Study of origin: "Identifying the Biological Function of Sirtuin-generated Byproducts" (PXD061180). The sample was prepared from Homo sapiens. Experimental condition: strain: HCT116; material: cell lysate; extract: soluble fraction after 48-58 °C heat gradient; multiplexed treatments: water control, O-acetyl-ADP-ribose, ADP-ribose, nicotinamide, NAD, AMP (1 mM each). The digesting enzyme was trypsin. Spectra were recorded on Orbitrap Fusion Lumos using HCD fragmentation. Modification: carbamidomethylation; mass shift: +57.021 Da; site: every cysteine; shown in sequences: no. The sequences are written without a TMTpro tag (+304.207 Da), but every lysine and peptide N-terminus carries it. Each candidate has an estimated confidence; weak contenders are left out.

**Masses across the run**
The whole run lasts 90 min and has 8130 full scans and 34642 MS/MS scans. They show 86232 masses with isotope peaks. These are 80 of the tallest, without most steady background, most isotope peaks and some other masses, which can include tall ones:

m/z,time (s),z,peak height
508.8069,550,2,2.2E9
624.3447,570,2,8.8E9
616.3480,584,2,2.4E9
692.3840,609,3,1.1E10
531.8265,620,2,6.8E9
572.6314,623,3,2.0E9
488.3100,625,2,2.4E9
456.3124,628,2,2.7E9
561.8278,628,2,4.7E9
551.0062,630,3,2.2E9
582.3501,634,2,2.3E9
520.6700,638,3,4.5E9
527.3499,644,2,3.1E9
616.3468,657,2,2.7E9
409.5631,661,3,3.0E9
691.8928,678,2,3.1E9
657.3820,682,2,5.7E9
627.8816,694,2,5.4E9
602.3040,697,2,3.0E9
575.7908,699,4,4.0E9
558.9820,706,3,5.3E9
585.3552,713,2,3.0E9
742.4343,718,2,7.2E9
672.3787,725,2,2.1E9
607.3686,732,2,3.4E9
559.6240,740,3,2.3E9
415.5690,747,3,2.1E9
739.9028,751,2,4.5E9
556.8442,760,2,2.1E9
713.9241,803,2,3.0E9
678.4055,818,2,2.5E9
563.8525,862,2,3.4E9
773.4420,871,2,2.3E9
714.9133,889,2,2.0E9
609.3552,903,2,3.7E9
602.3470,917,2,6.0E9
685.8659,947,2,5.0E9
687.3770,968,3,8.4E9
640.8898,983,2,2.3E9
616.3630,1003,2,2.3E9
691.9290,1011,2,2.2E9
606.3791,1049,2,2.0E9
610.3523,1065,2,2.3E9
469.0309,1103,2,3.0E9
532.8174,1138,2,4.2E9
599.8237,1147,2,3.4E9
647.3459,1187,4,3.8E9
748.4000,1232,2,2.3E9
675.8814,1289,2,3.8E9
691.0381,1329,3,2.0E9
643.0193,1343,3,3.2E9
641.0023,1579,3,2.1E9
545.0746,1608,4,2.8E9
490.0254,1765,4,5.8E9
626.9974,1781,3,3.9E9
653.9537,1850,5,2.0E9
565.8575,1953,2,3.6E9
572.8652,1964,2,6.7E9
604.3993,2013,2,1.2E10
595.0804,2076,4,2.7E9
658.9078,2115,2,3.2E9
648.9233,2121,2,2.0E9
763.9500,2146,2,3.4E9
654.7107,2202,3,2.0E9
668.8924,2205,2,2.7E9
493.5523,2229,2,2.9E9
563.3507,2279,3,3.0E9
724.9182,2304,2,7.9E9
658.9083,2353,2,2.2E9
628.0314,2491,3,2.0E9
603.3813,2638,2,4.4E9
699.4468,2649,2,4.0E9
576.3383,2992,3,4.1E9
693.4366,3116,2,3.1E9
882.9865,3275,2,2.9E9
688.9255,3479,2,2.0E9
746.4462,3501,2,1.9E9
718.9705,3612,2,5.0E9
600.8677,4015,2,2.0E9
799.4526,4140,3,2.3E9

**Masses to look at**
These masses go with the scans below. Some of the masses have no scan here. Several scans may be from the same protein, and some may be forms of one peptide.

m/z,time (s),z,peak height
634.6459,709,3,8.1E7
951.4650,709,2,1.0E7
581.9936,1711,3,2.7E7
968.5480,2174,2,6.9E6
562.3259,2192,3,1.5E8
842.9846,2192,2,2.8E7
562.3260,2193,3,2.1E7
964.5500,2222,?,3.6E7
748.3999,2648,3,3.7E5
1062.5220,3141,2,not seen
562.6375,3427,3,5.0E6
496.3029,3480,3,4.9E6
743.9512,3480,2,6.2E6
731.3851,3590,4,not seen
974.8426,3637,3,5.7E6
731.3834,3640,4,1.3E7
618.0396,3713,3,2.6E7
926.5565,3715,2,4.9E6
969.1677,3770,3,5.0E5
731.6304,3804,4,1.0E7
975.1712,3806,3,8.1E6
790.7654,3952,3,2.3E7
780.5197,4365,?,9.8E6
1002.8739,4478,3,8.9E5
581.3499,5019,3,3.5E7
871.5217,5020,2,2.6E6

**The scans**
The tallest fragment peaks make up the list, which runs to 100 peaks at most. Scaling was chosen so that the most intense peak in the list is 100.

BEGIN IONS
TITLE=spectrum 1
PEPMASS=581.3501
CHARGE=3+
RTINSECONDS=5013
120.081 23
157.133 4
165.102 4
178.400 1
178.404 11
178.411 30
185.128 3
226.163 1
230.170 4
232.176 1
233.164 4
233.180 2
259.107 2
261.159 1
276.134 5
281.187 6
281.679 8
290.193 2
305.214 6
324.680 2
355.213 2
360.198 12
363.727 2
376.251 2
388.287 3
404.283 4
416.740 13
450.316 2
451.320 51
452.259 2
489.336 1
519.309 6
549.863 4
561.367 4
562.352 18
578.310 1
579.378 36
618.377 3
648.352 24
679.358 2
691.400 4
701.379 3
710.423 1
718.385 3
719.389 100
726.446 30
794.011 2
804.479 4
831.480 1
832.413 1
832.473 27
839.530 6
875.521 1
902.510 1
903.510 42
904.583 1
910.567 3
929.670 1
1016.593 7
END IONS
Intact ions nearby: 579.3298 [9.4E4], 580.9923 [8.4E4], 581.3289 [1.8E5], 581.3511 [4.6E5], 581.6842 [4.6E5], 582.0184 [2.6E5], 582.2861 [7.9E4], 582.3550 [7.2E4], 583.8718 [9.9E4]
Assignments: 451.320: y1 +K, 226.163: y1(2+), 579.378: y2 +Q, 290.193: y2(2+), 726.446: y3 +F, 363.727: y3(2+), 839.530: y4 +L, 910.567: y5 +A, 404.283: b1 +V, 519.309: b2 +D, 648.352: b3 +E, 719.389: b4 +A, 832.473: b5 +I, 903.510: b6 +A, 1016.593: b7 +L, 561.367: y2-18, 562.352: y2-17, 281.679: y2-17(2+), 355.213: y3-17(2+), 701.379: b4-18, 804.479: a5, 875.521: a6, 157.133: int(AI-28), 185.128: int(AI), 233.164: int(LF-28), 261.159: int(LF), 276.134: int(FQ), 120.081: imm. F, 305.214: cleaved tag
Rank 1: VDEAIALFQK
Est. probability: 99%
Source protein: Valine--tRNA ligase (VARS1, P26640)

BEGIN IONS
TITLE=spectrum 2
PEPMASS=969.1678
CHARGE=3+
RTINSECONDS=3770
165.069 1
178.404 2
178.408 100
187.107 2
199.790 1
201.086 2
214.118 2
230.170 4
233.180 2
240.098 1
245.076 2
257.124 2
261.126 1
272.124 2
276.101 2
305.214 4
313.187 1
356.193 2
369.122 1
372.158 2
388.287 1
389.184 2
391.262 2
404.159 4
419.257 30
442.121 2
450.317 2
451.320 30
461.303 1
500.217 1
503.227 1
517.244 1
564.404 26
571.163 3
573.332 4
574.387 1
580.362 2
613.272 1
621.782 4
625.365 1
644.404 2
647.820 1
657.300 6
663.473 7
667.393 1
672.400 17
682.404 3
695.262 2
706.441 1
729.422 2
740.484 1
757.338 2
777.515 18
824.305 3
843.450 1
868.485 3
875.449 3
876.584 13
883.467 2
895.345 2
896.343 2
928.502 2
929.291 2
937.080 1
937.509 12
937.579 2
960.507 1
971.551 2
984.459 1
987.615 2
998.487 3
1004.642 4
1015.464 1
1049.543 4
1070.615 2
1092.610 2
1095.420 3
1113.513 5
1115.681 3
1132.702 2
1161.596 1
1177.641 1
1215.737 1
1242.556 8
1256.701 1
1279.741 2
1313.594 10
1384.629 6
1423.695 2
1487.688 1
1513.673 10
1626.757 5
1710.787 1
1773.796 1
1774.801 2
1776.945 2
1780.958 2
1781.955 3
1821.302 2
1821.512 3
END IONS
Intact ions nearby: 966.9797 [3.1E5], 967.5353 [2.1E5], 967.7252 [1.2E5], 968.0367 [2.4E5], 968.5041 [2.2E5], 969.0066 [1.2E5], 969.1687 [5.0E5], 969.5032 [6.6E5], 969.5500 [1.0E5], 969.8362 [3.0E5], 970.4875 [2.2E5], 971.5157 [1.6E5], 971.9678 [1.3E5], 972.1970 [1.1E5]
Assignments: 451.320: y1 +K, 564.404: y2 +L, 663.473: y3 +V, 777.515: y4 +N, 876.584: y5 +V, 1004.642: y6 +Q, 1132.702: y7 +Q, 1279.741: y8 +M[Oxidation], 419.257: b1 +N, 573.332: b3 +PG, 672.400: b4 +V, 729.422: b5 +G, 883.467: b7 +N[Ammonia-loss]G, 998.487: b8 +D, 1113.513: b9 +D, 1242.556: b10 +E, 1313.594: b11 +A, 1384.629: b12 +A, 1513.673: b13 +E, 1626.757: b14 +L, 1773.796: b15 +M[Oxidation], 987.615: y6-17, 1115.681: y7-17, 1215.737: y8-64, 391.262: a1, 644.404: a4, 201.086: int(EA), 214.118: int(VN), 245.076: int(DE), 257.124: int(QQ), 261.126: int(LM[Oxidation]), 272.124: int(EAA), 276.101: int(M[Oxidation]Q), 313.187: int(VNV), 356.193: int(QQV), 389.184: int(LM[Oxidation]Q), 404.159: int(M[Oxidation]QQ), 503.227: int(M[Oxidation]QQV), 517.244: int(LM[Oxidation]QQ), 305.214: cleaved tag, 1774.801: b15 13C
Rank 1: NPGVGN[Ammonia-loss]GDDEAAELM[Oxidation]QQVNVLK
Est. probability: 65%
Source protein: Microtubule-associated protein RP/EB family member 1 (MAPRE1, Q15691), if the peptide is right

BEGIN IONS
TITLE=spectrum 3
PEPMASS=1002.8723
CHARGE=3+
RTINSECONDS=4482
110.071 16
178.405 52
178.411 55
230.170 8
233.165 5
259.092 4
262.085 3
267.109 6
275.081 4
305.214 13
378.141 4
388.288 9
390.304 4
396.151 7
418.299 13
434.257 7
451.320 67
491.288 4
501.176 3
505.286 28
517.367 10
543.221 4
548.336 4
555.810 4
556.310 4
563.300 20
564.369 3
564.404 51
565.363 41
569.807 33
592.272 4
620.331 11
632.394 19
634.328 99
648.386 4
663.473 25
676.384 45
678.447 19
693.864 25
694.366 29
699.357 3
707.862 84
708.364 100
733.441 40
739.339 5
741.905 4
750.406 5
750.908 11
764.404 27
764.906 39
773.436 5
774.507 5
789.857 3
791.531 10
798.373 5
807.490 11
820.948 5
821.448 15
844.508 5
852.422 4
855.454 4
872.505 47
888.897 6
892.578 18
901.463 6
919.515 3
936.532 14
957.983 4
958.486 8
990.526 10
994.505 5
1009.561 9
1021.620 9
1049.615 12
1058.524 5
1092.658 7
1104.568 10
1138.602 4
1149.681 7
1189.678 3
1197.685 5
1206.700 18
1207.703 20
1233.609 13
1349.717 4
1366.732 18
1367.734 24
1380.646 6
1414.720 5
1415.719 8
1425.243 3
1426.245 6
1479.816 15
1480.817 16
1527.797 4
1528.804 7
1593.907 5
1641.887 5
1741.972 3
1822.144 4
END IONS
Assignments: 451.320: y1 +K, 564.404: y2 +L, 663.473: y3 +V, 791.531: y4 +Q, 892.578: y5 +T, 1021.620: y6 +E, 1092.658: y7 +A, 1149.681: y8 +G, 1206.700: y9 +G, 1366.732: y10 +C, 1479.816: y11 +L, 434.257: b1 +E, 563.300: b2 +E, 676.384: b3 +I, 773.436: b4 +P, 872.505: b5 +V, 1009.561: b6 +H, 505.286: b6(2+), 1138.602: b7 +E, 569.807: b7(2+), 634.328: b8(2+) +E, 1414.720: b9 +F, 707.862: b9(2+), 1527.797: b10 +I, 764.404: b10(2+), 820.948: b11(2+) +L, 957.983: b14(2+) +CGG, 774.507: y4-17, 1189.678: y9-17, 1349.717: y10-17, 990.526: y15-18(2+), 648.386: a3, 844.508: a5, 259.092: int(EE), 267.109: int(HE), 275.081: int(CGG), 378.141: int(HEE-18), 396.151: int(HEE), 543.221: int(HEEF), 592.272: int(PVHEE), 739.339: int(PVHEEF), 110.071: imm. H, 305.214: cleaved tag, 708.364: b9(2+) 13C, 764.906: b10(2+) 13C, 958.486: b14(2+) 13C, 1207.703: y9 13C, 1367.734: y10 13C, 1415.719: b9 13C, 1480.817: y11 13C, 1528.804: b10 13C
Rank 1: EEIPVHEEFILCGGAETQVLK
Est. probability: 99%
Source protein: Lipid droplet-associated hydrolase (LDAH, Q9H6V9)
Probably co-isolated: IVDTPCNEM[Oxidation]NTDTFLEEINK, 3+, precursor 1003.16. Ions: 517.367: b2, 565.363: y2, 632.394: b3, 678.447: y3, 733.441: b4, 807.490: y4, 936.532: y5, 1049.615: y6, 1104.568: b7, 1233.609: b8, 1380.646: b9

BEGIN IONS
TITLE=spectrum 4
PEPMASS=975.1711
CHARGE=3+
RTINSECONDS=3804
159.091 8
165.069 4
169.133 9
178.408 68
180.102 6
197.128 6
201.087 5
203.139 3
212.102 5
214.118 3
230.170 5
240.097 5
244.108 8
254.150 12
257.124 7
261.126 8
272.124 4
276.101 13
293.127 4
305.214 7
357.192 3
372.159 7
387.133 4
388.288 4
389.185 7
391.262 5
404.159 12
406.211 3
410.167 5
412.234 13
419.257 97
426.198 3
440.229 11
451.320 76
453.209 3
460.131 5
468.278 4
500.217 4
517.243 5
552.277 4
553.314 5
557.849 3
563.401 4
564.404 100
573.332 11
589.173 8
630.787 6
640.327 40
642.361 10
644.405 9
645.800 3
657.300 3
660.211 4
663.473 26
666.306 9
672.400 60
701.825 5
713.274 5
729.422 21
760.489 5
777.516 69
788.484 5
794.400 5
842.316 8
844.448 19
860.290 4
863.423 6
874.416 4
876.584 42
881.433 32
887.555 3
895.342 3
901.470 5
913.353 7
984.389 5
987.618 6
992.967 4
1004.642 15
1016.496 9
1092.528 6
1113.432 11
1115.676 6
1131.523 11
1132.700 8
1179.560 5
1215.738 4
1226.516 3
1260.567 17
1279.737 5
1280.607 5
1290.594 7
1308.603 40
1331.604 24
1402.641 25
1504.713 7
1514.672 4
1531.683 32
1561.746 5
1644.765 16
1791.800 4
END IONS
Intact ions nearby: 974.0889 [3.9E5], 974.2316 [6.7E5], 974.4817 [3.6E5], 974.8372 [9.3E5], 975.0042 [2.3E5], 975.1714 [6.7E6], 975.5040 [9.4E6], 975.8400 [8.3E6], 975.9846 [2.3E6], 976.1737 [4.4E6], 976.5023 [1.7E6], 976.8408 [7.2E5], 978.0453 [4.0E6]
Assignments: 451.320: y1 +K, 564.404: y2 +L, 663.473: y3 +V, 777.516: y4 +N, 876.584: y5 +V, 1004.642: y6 +Q, 1132.700: y7 +Q, 1279.737: y8 +M[Oxidation], 419.257: b1 +N, 573.332: b3 +PG, 672.400: b4 +V, 729.422: b5 +G, 844.448: b6 +N[Deamidated], 901.470: b7 +G, 1016.496: b8 +D, 1131.523: b9 +D, 1260.567: b10 +E, 1331.604: b11 +A, 1402.641: b12 +A, 1531.683: b13 +E, 1644.765: b14 +L, 1791.800: b15 +M[Oxidation], 760.489: y4-17, 987.618: y6-17, 1115.676: y7-17, 1215.738: y8-64, 391.262: a1, 644.405: a4, 201.087: int(EA), 214.118: int(VN), 254.150: int(PGV), 257.124: int(QQ), 261.126: int(LM[Oxidation]), 272.124: int(VGN[Deamidated]), 276.101: int(M[Oxidation]Q), 389.185: int(LM[Oxidation]Q), 404.159: int(M[Oxidation]QQ), 426.198: int(PGVGN[Deamidated]), 517.243: int(LM[Oxidation]QQ), 305.214: cleaved tag
Rank 1: NPGVGN[Deamidated]GDDEAAELM[Oxidation]QQVNVLK
Est. probability: 99%
Source protein: Microtubule-associated protein RP/EB family member 1 (MAPRE1, Q15691)

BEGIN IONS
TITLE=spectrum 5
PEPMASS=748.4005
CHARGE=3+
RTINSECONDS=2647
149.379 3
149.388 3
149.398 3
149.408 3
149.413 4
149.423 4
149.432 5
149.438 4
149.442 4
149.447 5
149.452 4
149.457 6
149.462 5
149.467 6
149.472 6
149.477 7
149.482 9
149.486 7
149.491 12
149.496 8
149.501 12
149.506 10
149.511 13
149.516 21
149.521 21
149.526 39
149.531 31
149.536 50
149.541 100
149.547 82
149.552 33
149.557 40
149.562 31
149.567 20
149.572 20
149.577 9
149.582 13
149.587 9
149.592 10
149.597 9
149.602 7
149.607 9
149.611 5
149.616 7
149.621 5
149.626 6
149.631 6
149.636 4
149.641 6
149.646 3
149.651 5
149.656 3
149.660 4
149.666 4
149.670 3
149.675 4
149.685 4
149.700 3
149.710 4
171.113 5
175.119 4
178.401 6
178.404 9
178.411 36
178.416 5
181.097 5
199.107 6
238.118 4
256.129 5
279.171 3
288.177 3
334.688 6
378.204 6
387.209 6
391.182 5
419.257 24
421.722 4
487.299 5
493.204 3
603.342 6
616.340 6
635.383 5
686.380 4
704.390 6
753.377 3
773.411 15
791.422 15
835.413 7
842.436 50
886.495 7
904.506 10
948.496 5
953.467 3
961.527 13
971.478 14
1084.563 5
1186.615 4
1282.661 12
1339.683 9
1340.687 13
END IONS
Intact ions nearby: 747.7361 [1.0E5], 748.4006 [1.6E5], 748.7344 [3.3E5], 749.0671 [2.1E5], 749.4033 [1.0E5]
Assignments: 175.119: y1 +R, 487.299: y4 +VVN, 616.340: y5 +E, 842.436: y7 +PE, 421.722: y7(2+), 971.478: y8 +E, 1084.563: y9 +L, 1282.661: y11 +PT, 1339.683: y12 +G, 419.257: b1 +N, 603.342: b3 +PS, 704.390: b4 +T, 791.422: b5 +S, 904.506: b6 +L, 961.527: b7 +G, 953.467: y8-18, 686.380: b4-18, 773.411: b5-18, 886.495: b6-18, 1340.687: y12 13C
Rank 1: NPSTSLGPTLEPEEVVNR
Est. probability: 99%
Source protein: Estradiol 17-beta-dehydrogenase 11 (HSD17B11, Q8NBQ5)

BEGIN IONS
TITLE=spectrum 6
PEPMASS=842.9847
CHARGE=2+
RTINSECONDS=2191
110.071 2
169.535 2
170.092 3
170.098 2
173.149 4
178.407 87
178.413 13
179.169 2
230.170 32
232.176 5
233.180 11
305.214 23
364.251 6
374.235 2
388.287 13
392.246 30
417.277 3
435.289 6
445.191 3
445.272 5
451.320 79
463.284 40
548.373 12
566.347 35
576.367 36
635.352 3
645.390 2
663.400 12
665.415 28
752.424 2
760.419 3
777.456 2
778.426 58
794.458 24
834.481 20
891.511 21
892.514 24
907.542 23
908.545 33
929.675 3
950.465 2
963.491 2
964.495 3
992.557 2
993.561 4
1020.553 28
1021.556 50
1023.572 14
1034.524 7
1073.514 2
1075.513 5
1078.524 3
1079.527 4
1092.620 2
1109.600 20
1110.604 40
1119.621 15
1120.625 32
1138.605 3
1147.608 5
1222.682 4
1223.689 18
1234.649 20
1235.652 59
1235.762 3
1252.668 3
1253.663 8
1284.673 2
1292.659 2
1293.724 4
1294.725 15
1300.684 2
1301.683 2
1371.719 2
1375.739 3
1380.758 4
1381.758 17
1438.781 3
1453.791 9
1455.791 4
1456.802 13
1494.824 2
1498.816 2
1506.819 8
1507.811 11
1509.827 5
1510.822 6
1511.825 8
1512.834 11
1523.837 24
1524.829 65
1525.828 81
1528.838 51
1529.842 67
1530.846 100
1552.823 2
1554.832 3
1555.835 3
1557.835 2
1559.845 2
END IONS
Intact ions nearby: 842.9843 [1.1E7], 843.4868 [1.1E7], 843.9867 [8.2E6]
Assignments: 451.320: y1 +K, 566.347: y2 +D, 665.415: y3 +V, 794.458: y4 +E, 907.542: y5 +I, 1109.600: y7 +SD, 1222.682: y8 +I, 1293.724: y9 +A, 392.246: b1 +S, 463.284: b2 +A, 576.367: b3 +I, 663.400: b4 +S, 778.426: b5 +D, 891.511: b6 +I, 1020.553: b7 +E, 1119.621: b8 +V, 1234.649: b9 +D, 445.272: b2-18, 645.390: b4-18, 760.419: b5-18, 364.251: a1, 435.289: a2, 548.373: a3, 992.557: a7, 445.191: int(SDIE), 305.214: cleaved tag
Rank 1: SAISDIEVDK
Est. probability: 99%
Source protein: Valine--tRNA ligase (VARS1, P26640)

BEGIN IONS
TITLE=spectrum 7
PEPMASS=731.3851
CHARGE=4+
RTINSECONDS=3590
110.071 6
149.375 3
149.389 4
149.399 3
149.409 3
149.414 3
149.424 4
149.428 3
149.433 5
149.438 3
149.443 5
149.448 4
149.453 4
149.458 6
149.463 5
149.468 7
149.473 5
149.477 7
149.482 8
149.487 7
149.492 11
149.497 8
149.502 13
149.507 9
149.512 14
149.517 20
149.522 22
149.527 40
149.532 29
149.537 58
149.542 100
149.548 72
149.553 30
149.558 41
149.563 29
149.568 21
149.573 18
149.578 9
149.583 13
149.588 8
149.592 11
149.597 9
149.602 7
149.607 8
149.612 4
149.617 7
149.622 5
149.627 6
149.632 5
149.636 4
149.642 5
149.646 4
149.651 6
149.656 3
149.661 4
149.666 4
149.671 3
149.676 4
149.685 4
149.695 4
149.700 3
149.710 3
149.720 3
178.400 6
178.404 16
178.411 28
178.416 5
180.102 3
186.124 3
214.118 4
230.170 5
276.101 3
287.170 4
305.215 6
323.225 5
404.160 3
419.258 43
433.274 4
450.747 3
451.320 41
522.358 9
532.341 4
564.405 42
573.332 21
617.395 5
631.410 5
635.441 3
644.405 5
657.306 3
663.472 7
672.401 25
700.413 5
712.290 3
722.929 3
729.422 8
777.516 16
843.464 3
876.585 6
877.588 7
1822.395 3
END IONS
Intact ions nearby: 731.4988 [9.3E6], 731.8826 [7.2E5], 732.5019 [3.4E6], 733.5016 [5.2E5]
Compared with scan 4, the neutral mass is about 0.98 Da lighter. The peaks in common include that scan's b3, b4, b5, y1, y2, y3, y4 and y5. Moved by the same mass: scan 4's b6 to 843.464.
Assignments: 451.320: y1 +K, 564.405: y2 +L, 663.472: y3 +V, 777.516: y4 +N, 876.585: y5 +V, 419.258: b1 +N, 573.332: b3 +PG, 672.401: b4 +V, 729.422: b5 +G, 843.464: b6 +N, 644.405: a4, 305.215: cleaved tag
Rank 1: NPGVGNGDDEAAELM[Oxidation]QQVNVLK
Est. probability: 90%
Source protein: Microtubule-associated protein RP/EB family member 1 (MAPRE1, Q15691)

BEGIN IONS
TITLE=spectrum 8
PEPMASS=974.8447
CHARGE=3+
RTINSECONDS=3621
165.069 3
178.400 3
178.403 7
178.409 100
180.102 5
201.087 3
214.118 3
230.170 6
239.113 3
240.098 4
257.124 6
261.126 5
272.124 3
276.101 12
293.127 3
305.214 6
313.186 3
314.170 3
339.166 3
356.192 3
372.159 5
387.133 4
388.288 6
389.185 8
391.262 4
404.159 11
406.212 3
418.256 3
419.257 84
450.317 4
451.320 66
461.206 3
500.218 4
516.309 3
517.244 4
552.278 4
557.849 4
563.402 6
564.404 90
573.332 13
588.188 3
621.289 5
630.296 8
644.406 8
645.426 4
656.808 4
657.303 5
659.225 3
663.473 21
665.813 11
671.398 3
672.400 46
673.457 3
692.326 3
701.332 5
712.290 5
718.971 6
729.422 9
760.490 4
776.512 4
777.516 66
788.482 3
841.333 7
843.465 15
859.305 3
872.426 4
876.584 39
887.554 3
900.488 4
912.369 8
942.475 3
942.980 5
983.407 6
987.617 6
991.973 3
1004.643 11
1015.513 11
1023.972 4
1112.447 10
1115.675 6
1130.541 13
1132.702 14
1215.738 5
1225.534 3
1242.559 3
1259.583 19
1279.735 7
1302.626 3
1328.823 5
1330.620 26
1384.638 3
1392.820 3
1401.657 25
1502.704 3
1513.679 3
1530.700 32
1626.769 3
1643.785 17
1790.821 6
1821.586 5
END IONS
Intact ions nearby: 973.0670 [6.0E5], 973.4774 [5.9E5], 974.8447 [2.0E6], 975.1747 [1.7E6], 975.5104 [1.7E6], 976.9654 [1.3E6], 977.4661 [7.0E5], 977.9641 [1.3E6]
The same neutral mass as scan 7, in a different charge state. Shared peaks include that scan's b4, b5, b6, y1, y2, y3, y4 and y5.
Assignments: 451.320: y1 +K, 564.404: y2 +L, 663.473: y3 +V, 777.516: y4 +N, 876.584: y5 +V, 1004.643: y6 +Q, 1132.702: y7 +Q, 1279.735: y8 +M[Oxidation], 1392.820: y9 +L, 419.257: b1 +N, 516.309: b2 +P, 573.332: b3 +G, 672.400: b4 +V, 729.422: b5 +G, 843.465: b6 +N, 900.488: b7 +G, 1015.513: b8 +D, 1130.541: b9 +D, 1259.583: b10 +E, 1330.620: b11 +A, 1401.657: b12 +A, 1530.700: b13 +E, 1643.785: b14 +L, 1790.821: b15 +M[Oxidation], 760.490: y4-17, 987.617: y6-17, 1115.675: y7-17, 1215.738: y8-64, 1328.823: y9-64, 1242.559: b10-17, 1384.638: b12-17, 1513.679: b13-17, 1626.769: b14-17, 391.262: a1, 644.406: a4, 1302.626: a11, 1502.704: a13, 201.087: int(EA), 214.118: int(VN), 257.124: int(QQ), 261.126: int(LM[Oxidation]), 272.124: int(EAA), 276.101: int(M[Oxidation]Q), 313.186: int(VNV), 314.170: int(AEL), 356.192: int(QQV), 389.185: int(LM[Oxidation]Q), 404.159: int(M[Oxidation]QQ), 461.206: int(AELM[Oxidation]), 517.244: int(LM[Oxidation]QQ), 305.214: cleaved tag
Rank 1: NPGVGNGDDEAAELM[Oxidation]QQVNVLK
Est. probability: 99%
Source protein: Microtubule-associated protein RP/EB family member 1 (MAPRE1, Q15691)

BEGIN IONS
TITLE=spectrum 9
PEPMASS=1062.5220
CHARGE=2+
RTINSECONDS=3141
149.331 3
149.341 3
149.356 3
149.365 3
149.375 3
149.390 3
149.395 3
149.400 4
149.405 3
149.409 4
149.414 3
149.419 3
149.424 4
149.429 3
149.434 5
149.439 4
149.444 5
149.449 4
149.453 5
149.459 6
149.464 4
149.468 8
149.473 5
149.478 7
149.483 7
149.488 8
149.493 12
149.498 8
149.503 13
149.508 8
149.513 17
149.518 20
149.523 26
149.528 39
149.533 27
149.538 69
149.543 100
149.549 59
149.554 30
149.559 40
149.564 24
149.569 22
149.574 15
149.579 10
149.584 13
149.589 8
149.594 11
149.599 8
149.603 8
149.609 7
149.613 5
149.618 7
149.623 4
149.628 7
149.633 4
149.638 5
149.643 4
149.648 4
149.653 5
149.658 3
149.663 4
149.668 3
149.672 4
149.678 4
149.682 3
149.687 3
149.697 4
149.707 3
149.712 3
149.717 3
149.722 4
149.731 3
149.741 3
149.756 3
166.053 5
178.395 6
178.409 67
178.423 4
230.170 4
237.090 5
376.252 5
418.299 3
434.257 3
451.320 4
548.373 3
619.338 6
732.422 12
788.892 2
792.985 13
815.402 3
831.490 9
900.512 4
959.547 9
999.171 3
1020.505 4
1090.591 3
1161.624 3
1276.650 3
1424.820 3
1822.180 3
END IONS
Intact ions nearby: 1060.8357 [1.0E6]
Assignments: 166.053: y1 +M[Oxidation], 237.090: y2 +A, 434.257: b1 +E, 619.338: b3 +NA, 732.422: b4 +L, 831.490: b5 +V, 959.547: b6 +Q, 1090.591: b7 +M, 1161.624: b8 +A, 1276.650: b9 +D
Rank 1: ENALVQMADGNQAQLAM[Oxidation]
Est. probability: 75%
Source protein: Polypyrimidine tract-binding protein 1 (PTBP1, P26599), if the peptide is right

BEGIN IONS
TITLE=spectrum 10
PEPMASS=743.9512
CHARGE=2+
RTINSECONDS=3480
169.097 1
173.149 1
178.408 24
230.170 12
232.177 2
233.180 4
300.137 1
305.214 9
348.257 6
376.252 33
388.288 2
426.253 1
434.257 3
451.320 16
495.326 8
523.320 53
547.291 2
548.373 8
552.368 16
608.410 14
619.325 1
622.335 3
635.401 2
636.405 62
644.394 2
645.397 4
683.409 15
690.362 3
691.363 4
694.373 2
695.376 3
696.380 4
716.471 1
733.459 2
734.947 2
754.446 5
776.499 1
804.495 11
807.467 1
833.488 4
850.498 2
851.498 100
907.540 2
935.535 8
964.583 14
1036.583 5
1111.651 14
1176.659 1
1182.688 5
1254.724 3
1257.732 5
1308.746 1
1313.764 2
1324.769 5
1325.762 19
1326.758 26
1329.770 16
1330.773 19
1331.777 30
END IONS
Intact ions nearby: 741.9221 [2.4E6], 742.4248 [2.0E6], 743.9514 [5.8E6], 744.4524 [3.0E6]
Assignments: 451.320: y1 +K, 552.368: y2 +T, 683.409: y3 +M, 754.446: y4 +A, 851.498: y5 +P, 426.253: y5(2+), 964.583: y6 +L, 1111.651: y7 +F, 376.252: b1 +A, 523.320: b2 +F, 636.405: b3 +L, 733.459: b4 +P, 804.495: b5 +A, 935.535: b6 +M, 1036.583: b7 +T, 833.488: y5-18, 348.257: a1, 495.326: a2, 608.410: a3, 776.499: a5, 907.540: a6, 734.947: parent-18(2+), 169.097: int(PA), 300.137: int(PAM), 305.214: cleaved tag
Rank 1: AFLPAMTK
Est. probability: 99%
Source protein: Estradiol 17-beta-dehydrogenase 11 (HSD17B11, Q8NBQ5)

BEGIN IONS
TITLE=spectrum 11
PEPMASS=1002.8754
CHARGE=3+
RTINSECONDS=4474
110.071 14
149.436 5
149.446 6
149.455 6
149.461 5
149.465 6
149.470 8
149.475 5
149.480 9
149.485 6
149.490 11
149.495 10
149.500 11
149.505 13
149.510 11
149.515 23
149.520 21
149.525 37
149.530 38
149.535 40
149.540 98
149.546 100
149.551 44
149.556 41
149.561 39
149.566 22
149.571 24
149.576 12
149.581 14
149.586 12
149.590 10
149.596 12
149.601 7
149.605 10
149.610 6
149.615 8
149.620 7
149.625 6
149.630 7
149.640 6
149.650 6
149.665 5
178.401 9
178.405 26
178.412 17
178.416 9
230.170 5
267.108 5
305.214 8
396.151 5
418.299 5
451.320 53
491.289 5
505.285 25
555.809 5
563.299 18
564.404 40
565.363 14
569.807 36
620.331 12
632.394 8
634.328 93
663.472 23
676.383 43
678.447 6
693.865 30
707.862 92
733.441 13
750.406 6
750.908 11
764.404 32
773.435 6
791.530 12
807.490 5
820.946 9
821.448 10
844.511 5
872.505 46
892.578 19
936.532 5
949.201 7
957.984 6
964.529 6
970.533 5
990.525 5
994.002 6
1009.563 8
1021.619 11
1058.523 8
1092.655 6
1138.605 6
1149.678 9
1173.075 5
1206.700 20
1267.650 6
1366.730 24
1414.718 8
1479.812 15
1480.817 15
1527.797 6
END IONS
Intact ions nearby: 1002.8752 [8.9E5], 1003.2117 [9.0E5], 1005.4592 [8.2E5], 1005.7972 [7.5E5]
The same precursor as scan 3 and at about the same time. The peaks in common include that scan's y4, y5, y6, y7, y8, y9, y10 and y11.
Assignments: 451.320: y1 +K, 564.404: y2 +L, 663.472: y3 +V, 791.530: y4 +Q, 892.578: y5 +T, 1021.619: y6 +E, 1092.655: y7 +A, 1149.678: y8 +G, 1206.700: y9 +G, 1366.730: y10 +C, 1479.812: y11 +L, 563.299: b2 +EE, 676.383: b3 +I, 773.435: b4 +P, 872.505: b5 +V, 1009.563: b6 +H, 505.285: b6(2+), 1138.605: b7 +E, 569.807: b7(2+), 1267.650: b8 +E, 634.328: b8(2+), 1414.718: b9 +F, 707.862: b9(2+), 1527.797: b10 +I, 764.404: b10(2+), 820.946: b11(2+) +L, 957.984: b14(2+) +CGG, 990.525: y15-18(2+), 844.511: a5, 396.151: int(HEE), 110.071: imm. H, 305.214: cleaved tag, 821.448: b11(2+) 13C, 1480.817: y11 13C
Rank 1: EEIPVHEEFILCGGAETQVLK
Est. probability: 99%
Source protein: Lipid droplet-associated hydrolase (LDAH, Q9H6V9)
Probably co-isolated: IVDTPCNEM[Oxidation]NTDTFLEEINK, 3+, precursor 1003.16. Ions: 565.363: y2, 632.394: b3, 678.447: y3, 733.441: b4, 807.490: y4, 936.532: y5

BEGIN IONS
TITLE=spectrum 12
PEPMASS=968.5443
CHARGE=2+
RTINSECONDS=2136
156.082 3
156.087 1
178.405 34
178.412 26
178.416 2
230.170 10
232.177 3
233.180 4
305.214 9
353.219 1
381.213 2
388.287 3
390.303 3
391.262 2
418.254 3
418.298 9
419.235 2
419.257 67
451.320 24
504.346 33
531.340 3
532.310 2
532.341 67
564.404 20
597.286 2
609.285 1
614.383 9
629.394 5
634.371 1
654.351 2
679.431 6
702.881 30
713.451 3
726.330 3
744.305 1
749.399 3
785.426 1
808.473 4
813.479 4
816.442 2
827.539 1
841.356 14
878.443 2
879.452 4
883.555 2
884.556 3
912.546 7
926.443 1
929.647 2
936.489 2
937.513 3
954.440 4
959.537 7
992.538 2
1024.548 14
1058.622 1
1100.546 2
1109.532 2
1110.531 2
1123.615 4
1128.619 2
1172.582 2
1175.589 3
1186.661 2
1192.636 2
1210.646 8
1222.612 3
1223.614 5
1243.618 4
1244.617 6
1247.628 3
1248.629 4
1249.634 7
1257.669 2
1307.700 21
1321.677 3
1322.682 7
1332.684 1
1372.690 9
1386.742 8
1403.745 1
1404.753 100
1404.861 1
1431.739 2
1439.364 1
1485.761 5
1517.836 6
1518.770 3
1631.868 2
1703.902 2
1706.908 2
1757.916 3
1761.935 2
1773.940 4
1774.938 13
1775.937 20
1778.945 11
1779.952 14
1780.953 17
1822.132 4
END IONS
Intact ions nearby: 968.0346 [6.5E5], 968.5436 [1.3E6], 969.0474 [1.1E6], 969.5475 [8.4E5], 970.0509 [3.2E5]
Assignments: 451.320: y1 +K, 564.404: y2 +L, 679.431: y3 +D, 808.473: y4 +E, 937.513: y5 +E, 1024.548: y6 +S, 1123.615: y7 +V, 1210.646: y8 +S, 1307.700: y9 +P, 654.351: y9(2+), 1404.753: y10 +P, 702.881: y10(2+), 1517.836: y11 +I, 419.257: b1 +N, 532.341: b2 +I, 629.394: b3 +P, 813.479: b5 +PS, 912.546: b6 +V, 1128.619: b8 +SE, 1257.669: b9 +E, 1372.690: b10 +D, 1485.761: b11 +L, 1192.636: y8-18, 1386.742: y10-18, 391.262: a1, 504.346: a2, 884.556: a6, 959.537: parent-18(2+), 381.213: int(PPSV), 597.286: int(PPSVSE), 305.214: cleaved tag
Rank 1: NIPPSVSEEDLK
Est. probability: 99%
Source protein: Polypyrimidine tract-binding protein 1 (PTBP1, P26599)

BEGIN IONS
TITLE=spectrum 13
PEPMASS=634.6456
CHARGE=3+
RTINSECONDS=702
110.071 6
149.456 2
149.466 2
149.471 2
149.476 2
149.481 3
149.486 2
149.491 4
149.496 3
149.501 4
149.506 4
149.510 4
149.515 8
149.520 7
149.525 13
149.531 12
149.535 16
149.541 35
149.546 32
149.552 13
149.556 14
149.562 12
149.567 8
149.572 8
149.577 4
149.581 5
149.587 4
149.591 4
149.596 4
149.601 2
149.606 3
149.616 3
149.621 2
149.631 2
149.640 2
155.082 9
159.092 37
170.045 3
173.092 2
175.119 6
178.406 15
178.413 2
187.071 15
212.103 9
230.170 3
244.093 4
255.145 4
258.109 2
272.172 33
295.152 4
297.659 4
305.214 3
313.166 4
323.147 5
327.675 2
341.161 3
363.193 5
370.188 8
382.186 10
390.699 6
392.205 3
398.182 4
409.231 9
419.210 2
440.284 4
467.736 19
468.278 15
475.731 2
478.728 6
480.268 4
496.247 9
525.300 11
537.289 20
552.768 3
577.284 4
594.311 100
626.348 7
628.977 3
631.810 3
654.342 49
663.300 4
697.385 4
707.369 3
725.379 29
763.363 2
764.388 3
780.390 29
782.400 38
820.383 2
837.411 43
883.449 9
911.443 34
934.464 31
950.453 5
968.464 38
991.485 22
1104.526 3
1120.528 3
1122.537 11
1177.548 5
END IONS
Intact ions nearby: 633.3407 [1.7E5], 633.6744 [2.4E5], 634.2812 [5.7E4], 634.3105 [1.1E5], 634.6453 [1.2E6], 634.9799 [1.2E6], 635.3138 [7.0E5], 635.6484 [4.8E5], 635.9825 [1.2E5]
Assignments: 175.119: y1 +R, 272.172: y2 +P, 409.231: y3 +H, 480.268: y4 +A, 537.289: y5 +G, 594.311: y6 +G, 297.659: y6(2+), 780.390: y7 +W, 390.699: y7(2+), 837.411: y8 +G, 419.210: y8(2+), 934.464: y9 +P, 467.736: y9(2+), 991.485: y10 +G, 496.247: y10(2+), 1120.528: y11 +E, 1177.548: y12 +G, 468.278: b1 +Y, 525.300: b2 +G, 654.342: b3 +E, 725.379: b4 +A, 782.400: b5 +G, 911.443: b6 +E, 968.464: b7 +G, 1122.537: b9 +PG, 255.145: y2-17, 392.205: y3-17, 577.284: y6-17, 763.363: y7-17, 382.186: y7-17(2+), 820.383: y8-17, 707.369: b4-18, 764.388: b5-18, 950.453: b7-18, 1104.526: b9-18, 440.284: a1, 626.348: a3, 697.385: a4, 883.449: a6, 155.082: int(GP), 187.071: int(GE), 212.103: int(GPG), 244.093: int(GEG), 258.109: int(GEA), 323.147: int(GGAH), 341.161: int(PGW), 398.182: int(GPGW), 110.071: imm. H, 159.092: imm. W, 305.214: cleaved tag
Rank 1: YGEAGEGPGWGGAHPR
Est. probability: 99%
Source protein: Valine--tRNA ligase (VARS1, P26640)

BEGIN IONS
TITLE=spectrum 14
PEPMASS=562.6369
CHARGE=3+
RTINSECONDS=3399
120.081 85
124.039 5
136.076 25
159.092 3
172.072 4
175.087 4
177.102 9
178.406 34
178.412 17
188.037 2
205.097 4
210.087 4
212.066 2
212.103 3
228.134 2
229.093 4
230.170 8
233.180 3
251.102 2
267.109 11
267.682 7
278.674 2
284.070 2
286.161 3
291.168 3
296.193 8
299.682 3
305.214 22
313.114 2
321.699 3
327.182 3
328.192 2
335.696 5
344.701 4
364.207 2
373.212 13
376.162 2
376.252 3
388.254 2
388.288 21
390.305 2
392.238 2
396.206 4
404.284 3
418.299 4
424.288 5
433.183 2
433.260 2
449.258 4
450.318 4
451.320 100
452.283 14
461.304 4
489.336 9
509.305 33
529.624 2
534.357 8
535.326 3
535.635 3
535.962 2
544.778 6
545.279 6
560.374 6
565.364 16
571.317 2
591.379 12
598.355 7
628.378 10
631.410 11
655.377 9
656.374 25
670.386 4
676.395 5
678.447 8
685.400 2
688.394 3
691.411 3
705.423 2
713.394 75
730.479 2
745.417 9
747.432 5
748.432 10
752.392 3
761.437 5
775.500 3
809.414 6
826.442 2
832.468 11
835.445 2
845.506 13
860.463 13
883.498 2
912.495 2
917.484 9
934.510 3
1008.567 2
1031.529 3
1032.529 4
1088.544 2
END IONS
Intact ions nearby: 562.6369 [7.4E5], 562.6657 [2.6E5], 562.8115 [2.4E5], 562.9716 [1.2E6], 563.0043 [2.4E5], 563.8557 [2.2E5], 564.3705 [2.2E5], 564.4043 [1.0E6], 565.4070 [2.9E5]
Assignments: 451.320: y1 +K, 598.355: y2 +M[Oxidation], 299.682: y2(2+), 655.377: y3 +G, 328.192: y3(2+), 826.442: y5 +GN, 452.283: b1 +F, 509.305: b2 +G, 656.374: b3 +F, 713.394: b4 +G, 860.463: b5 +F, 917.484: b6 +G, 1031.529: b7 +N, 1088.544: b8 +G, 534.357: y2-64, 267.682: y2-64(2+), 291.168: y2-17(2+), 591.379: y3-64, 296.193: y3-64(2+), 705.423: y4-64, 752.392: y4-17, 809.414: y5-17, 424.288: a1, 628.378: a3, 685.400: a4, 832.468: a5, 172.072: int(GN), 177.102: int(GF-28), 205.097: int(GF), 229.093: int(GNG), 376.162: int(GFGN), 120.081: imm. F, 305.214: cleaved tag, 1032.529: b7 13C
Rank 1: FGFGFGNGM[Oxidation]K
Est. probability: 99%
Source protein: A-kinase anchor protein 8-like (AKAP8L, Q9ULX6)

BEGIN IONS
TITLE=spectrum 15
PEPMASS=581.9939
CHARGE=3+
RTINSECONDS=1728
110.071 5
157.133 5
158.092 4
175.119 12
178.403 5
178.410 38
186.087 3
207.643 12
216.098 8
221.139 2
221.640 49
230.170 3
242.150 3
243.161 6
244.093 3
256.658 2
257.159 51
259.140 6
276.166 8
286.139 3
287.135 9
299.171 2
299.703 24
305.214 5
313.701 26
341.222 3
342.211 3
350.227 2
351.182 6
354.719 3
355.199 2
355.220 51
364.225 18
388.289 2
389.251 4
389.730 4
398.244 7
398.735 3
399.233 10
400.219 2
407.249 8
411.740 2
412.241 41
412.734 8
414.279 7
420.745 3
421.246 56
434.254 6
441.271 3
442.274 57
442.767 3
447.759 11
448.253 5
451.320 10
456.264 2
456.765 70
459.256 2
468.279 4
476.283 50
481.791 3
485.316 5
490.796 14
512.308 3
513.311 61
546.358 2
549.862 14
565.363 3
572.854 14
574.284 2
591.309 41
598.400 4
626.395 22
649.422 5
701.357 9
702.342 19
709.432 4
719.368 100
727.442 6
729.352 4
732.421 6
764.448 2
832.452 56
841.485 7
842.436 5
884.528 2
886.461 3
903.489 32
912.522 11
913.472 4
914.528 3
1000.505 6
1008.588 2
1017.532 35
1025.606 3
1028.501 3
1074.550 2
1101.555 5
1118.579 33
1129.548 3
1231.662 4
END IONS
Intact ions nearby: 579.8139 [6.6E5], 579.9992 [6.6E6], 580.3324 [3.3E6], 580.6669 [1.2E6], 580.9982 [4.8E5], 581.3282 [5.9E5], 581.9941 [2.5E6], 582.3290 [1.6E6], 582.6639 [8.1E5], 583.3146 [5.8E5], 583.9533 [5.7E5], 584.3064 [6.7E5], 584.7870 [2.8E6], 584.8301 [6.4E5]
Assignments: 175.119: y1 +R, 276.166: y2 +T, 389.251: y3 +L, 476.283: y4 +S, 591.309: y5 +D, 719.368: y6 +Q, 832.452: y7 +I, 903.489: y8 +A, 1017.532: y9 +N, 1118.579: y10 +T, 1231.662: y11 +L, 442.274: b1 +H, 221.640: b1(2+), 513.311: b2 +A, 257.159: b2(2+), 626.395: b3 +L, 313.701: b3(2+), 727.442: b4 +T, 364.225: b4(2+), 841.485: b5 +N, 421.246: b5(2+), 912.522: b6 +A, 456.765: b6(2+), 1025.606: b7 +I, 158.092: y1-17, 259.140: y2-17, 459.256: y4-17, 574.284: y5-17, 701.357: y6-18, 702.342: y6-17, 351.182: y6-18(2+), 886.461: y8-17, 1000.505: y9-17, 1101.555: y10-17, 709.432: b4-18, 355.220: b4-18(2+), 412.241: b5-18(2+), 412.734: b5-17(2+), 447.759: b6-18(2+), 448.253: b6-17(2+), 1008.588: b7-17, 414.279: a1, 485.316: a2, 598.400: a3, 884.528: a6, 186.087: int(NA), 216.098: int(TN), 242.150: int(IQ), 244.093: int(QD), 287.135: int(TNA), 299.171: int(NAI), 400.219: int(ALTN), 110.071: imm. H, 305.214: cleaved tag
Rank 1: HALTNAIQDSLTR
Est. probability: 99%
Source protein: Valine--tRNA ligase (VARS1, P26640)

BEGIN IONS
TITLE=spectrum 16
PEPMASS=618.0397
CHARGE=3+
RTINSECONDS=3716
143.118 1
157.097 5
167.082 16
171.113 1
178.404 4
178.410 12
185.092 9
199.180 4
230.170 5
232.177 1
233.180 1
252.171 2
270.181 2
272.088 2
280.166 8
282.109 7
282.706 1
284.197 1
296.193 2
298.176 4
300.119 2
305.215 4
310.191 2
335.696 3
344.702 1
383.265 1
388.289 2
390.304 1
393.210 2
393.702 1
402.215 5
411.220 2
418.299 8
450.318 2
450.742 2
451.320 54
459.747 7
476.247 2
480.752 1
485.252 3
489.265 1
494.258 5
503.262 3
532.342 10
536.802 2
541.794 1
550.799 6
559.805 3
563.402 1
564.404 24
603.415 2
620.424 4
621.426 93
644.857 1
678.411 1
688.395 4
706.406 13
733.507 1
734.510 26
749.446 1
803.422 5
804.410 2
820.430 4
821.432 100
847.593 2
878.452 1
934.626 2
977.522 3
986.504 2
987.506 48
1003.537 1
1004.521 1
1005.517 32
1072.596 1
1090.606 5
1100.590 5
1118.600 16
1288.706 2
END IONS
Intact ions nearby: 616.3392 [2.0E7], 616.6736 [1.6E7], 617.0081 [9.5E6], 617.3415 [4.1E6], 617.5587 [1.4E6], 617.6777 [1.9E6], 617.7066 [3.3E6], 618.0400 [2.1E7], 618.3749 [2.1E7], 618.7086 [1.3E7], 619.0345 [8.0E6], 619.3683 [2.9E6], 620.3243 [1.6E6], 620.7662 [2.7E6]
Assignments: 451.320: y1 +K, 564.404: y2 +L, 282.706: y2(2+), 621.426: y3 +G, 734.510: y4 +I, 847.593: y5 +L, 934.626: y6 +S, 418.299: b1 +L, 532.342: b2 +N, 706.406: b4 +SS, 821.432: b5 +D, 1005.517: b7 +PS, 1118.600: b8 +L, 1288.706: b10 +IG, 603.415: y3-18, 688.395: b4-18, 803.422: b5-18, 804.410: b5-17, 987.506: b7-18, 1100.590: b8-18, 390.304: a1, 678.411: a4, 977.522: a7, 1090.606: a8, 143.118: int(IG-28), 157.097: int(PS-28), 167.082: int(PS-18), 171.113: int(IG), 185.092: int(PS), 280.166: int(PSL-18), 282.109: int(SDP-18), 284.197: int(LIG), 298.176: int(PSL), 300.119: int(SDP), 305.215: cleaved tag
Rank 1: LNSSDPSLIGLK
Est. probability: 99%
Source protein: Probable ATP-dependent RNA helicase DDX20 (DDX20, Q9UHI6)

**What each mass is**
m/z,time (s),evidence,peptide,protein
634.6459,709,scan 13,YGEAGEGPGWGGAHPR,VARS1
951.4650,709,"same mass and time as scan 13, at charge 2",YGEAGEGPGWGGAHPR,VARS1
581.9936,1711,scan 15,HALTNAIQDSLTR,VARS1
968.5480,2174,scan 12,NIPPSVSEEDLK,PTBP1
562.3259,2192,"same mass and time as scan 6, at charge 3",SAISDIEVDK,VARS1
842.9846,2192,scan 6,SAISDIEVDK,VARS1
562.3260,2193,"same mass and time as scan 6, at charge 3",SAISDIEVDK,VARS1
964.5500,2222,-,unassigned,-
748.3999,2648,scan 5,NPSTSLGPTLEPEEVVNR,HSD17B11
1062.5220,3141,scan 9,ENALVQMADGNQAQLAM[Oxidation] (uncertain),"PTBP1, if the peptide is right"
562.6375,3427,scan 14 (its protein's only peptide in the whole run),FGFGFGNGM[Oxidation]K,AKAP8L (rests on one peptide)
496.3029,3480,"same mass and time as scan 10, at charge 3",AFLPAMTK,HSD17B11
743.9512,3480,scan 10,AFLPAMTK,HSD17B11
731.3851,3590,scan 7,NPGVGNGDDEAAELM[Oxidation]QQVNVLK,MAPRE1
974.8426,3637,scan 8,NPGVGNGDDEAAELM[Oxidation]QQVNVLK,MAPRE1
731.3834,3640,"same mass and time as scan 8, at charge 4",NPGVGNGDDEAAELM[Oxidation]QQVNVLK,MAPRE1
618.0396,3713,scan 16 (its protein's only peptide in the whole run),LNSSDPSLIGLK,DDX20 (rests on one peptide)
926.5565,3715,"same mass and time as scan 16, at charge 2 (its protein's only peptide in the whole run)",LNSSDPSLIGLK,DDX20 (rests on one peptide)
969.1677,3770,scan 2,NPGVGN[Ammonia-loss]GDDEAAELM[Oxidation]QQVNVLK (uncertain),"MAPRE1, if the peptide is right"
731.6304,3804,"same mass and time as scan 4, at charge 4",NPGVGN[Deamidated]GDDEAAELM[Oxidation]QQVNVLK,MAPRE1
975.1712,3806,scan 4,NPGVGN[Deamidated]GDDEAAELM[Oxidation]QQVNVLK,MAPRE1
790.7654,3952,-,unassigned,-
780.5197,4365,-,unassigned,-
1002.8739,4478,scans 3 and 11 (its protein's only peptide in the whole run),EEIPVHEEFILCGGAETQVLK,LDAH (rests on one peptide)
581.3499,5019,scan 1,VDEAIALFQK,VARS1
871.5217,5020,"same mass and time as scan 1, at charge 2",VDEAIALFQK,VARS1

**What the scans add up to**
- Scans 1, 6, 13 and 15: 4 peptides of Valine--tRNA ligase (VARS1, P26640). These scans cover residues 24-39, 354-366, 483-492 and 1253-1262 of its 1264 residues.
- Scans 5 and 10: 2 peptides of Estradiol 17-beta-dehydrogenase 11 (HSD17B11, Q8NBQ5). These scans cover residues 154-161 and 228-245 of its 300 residues.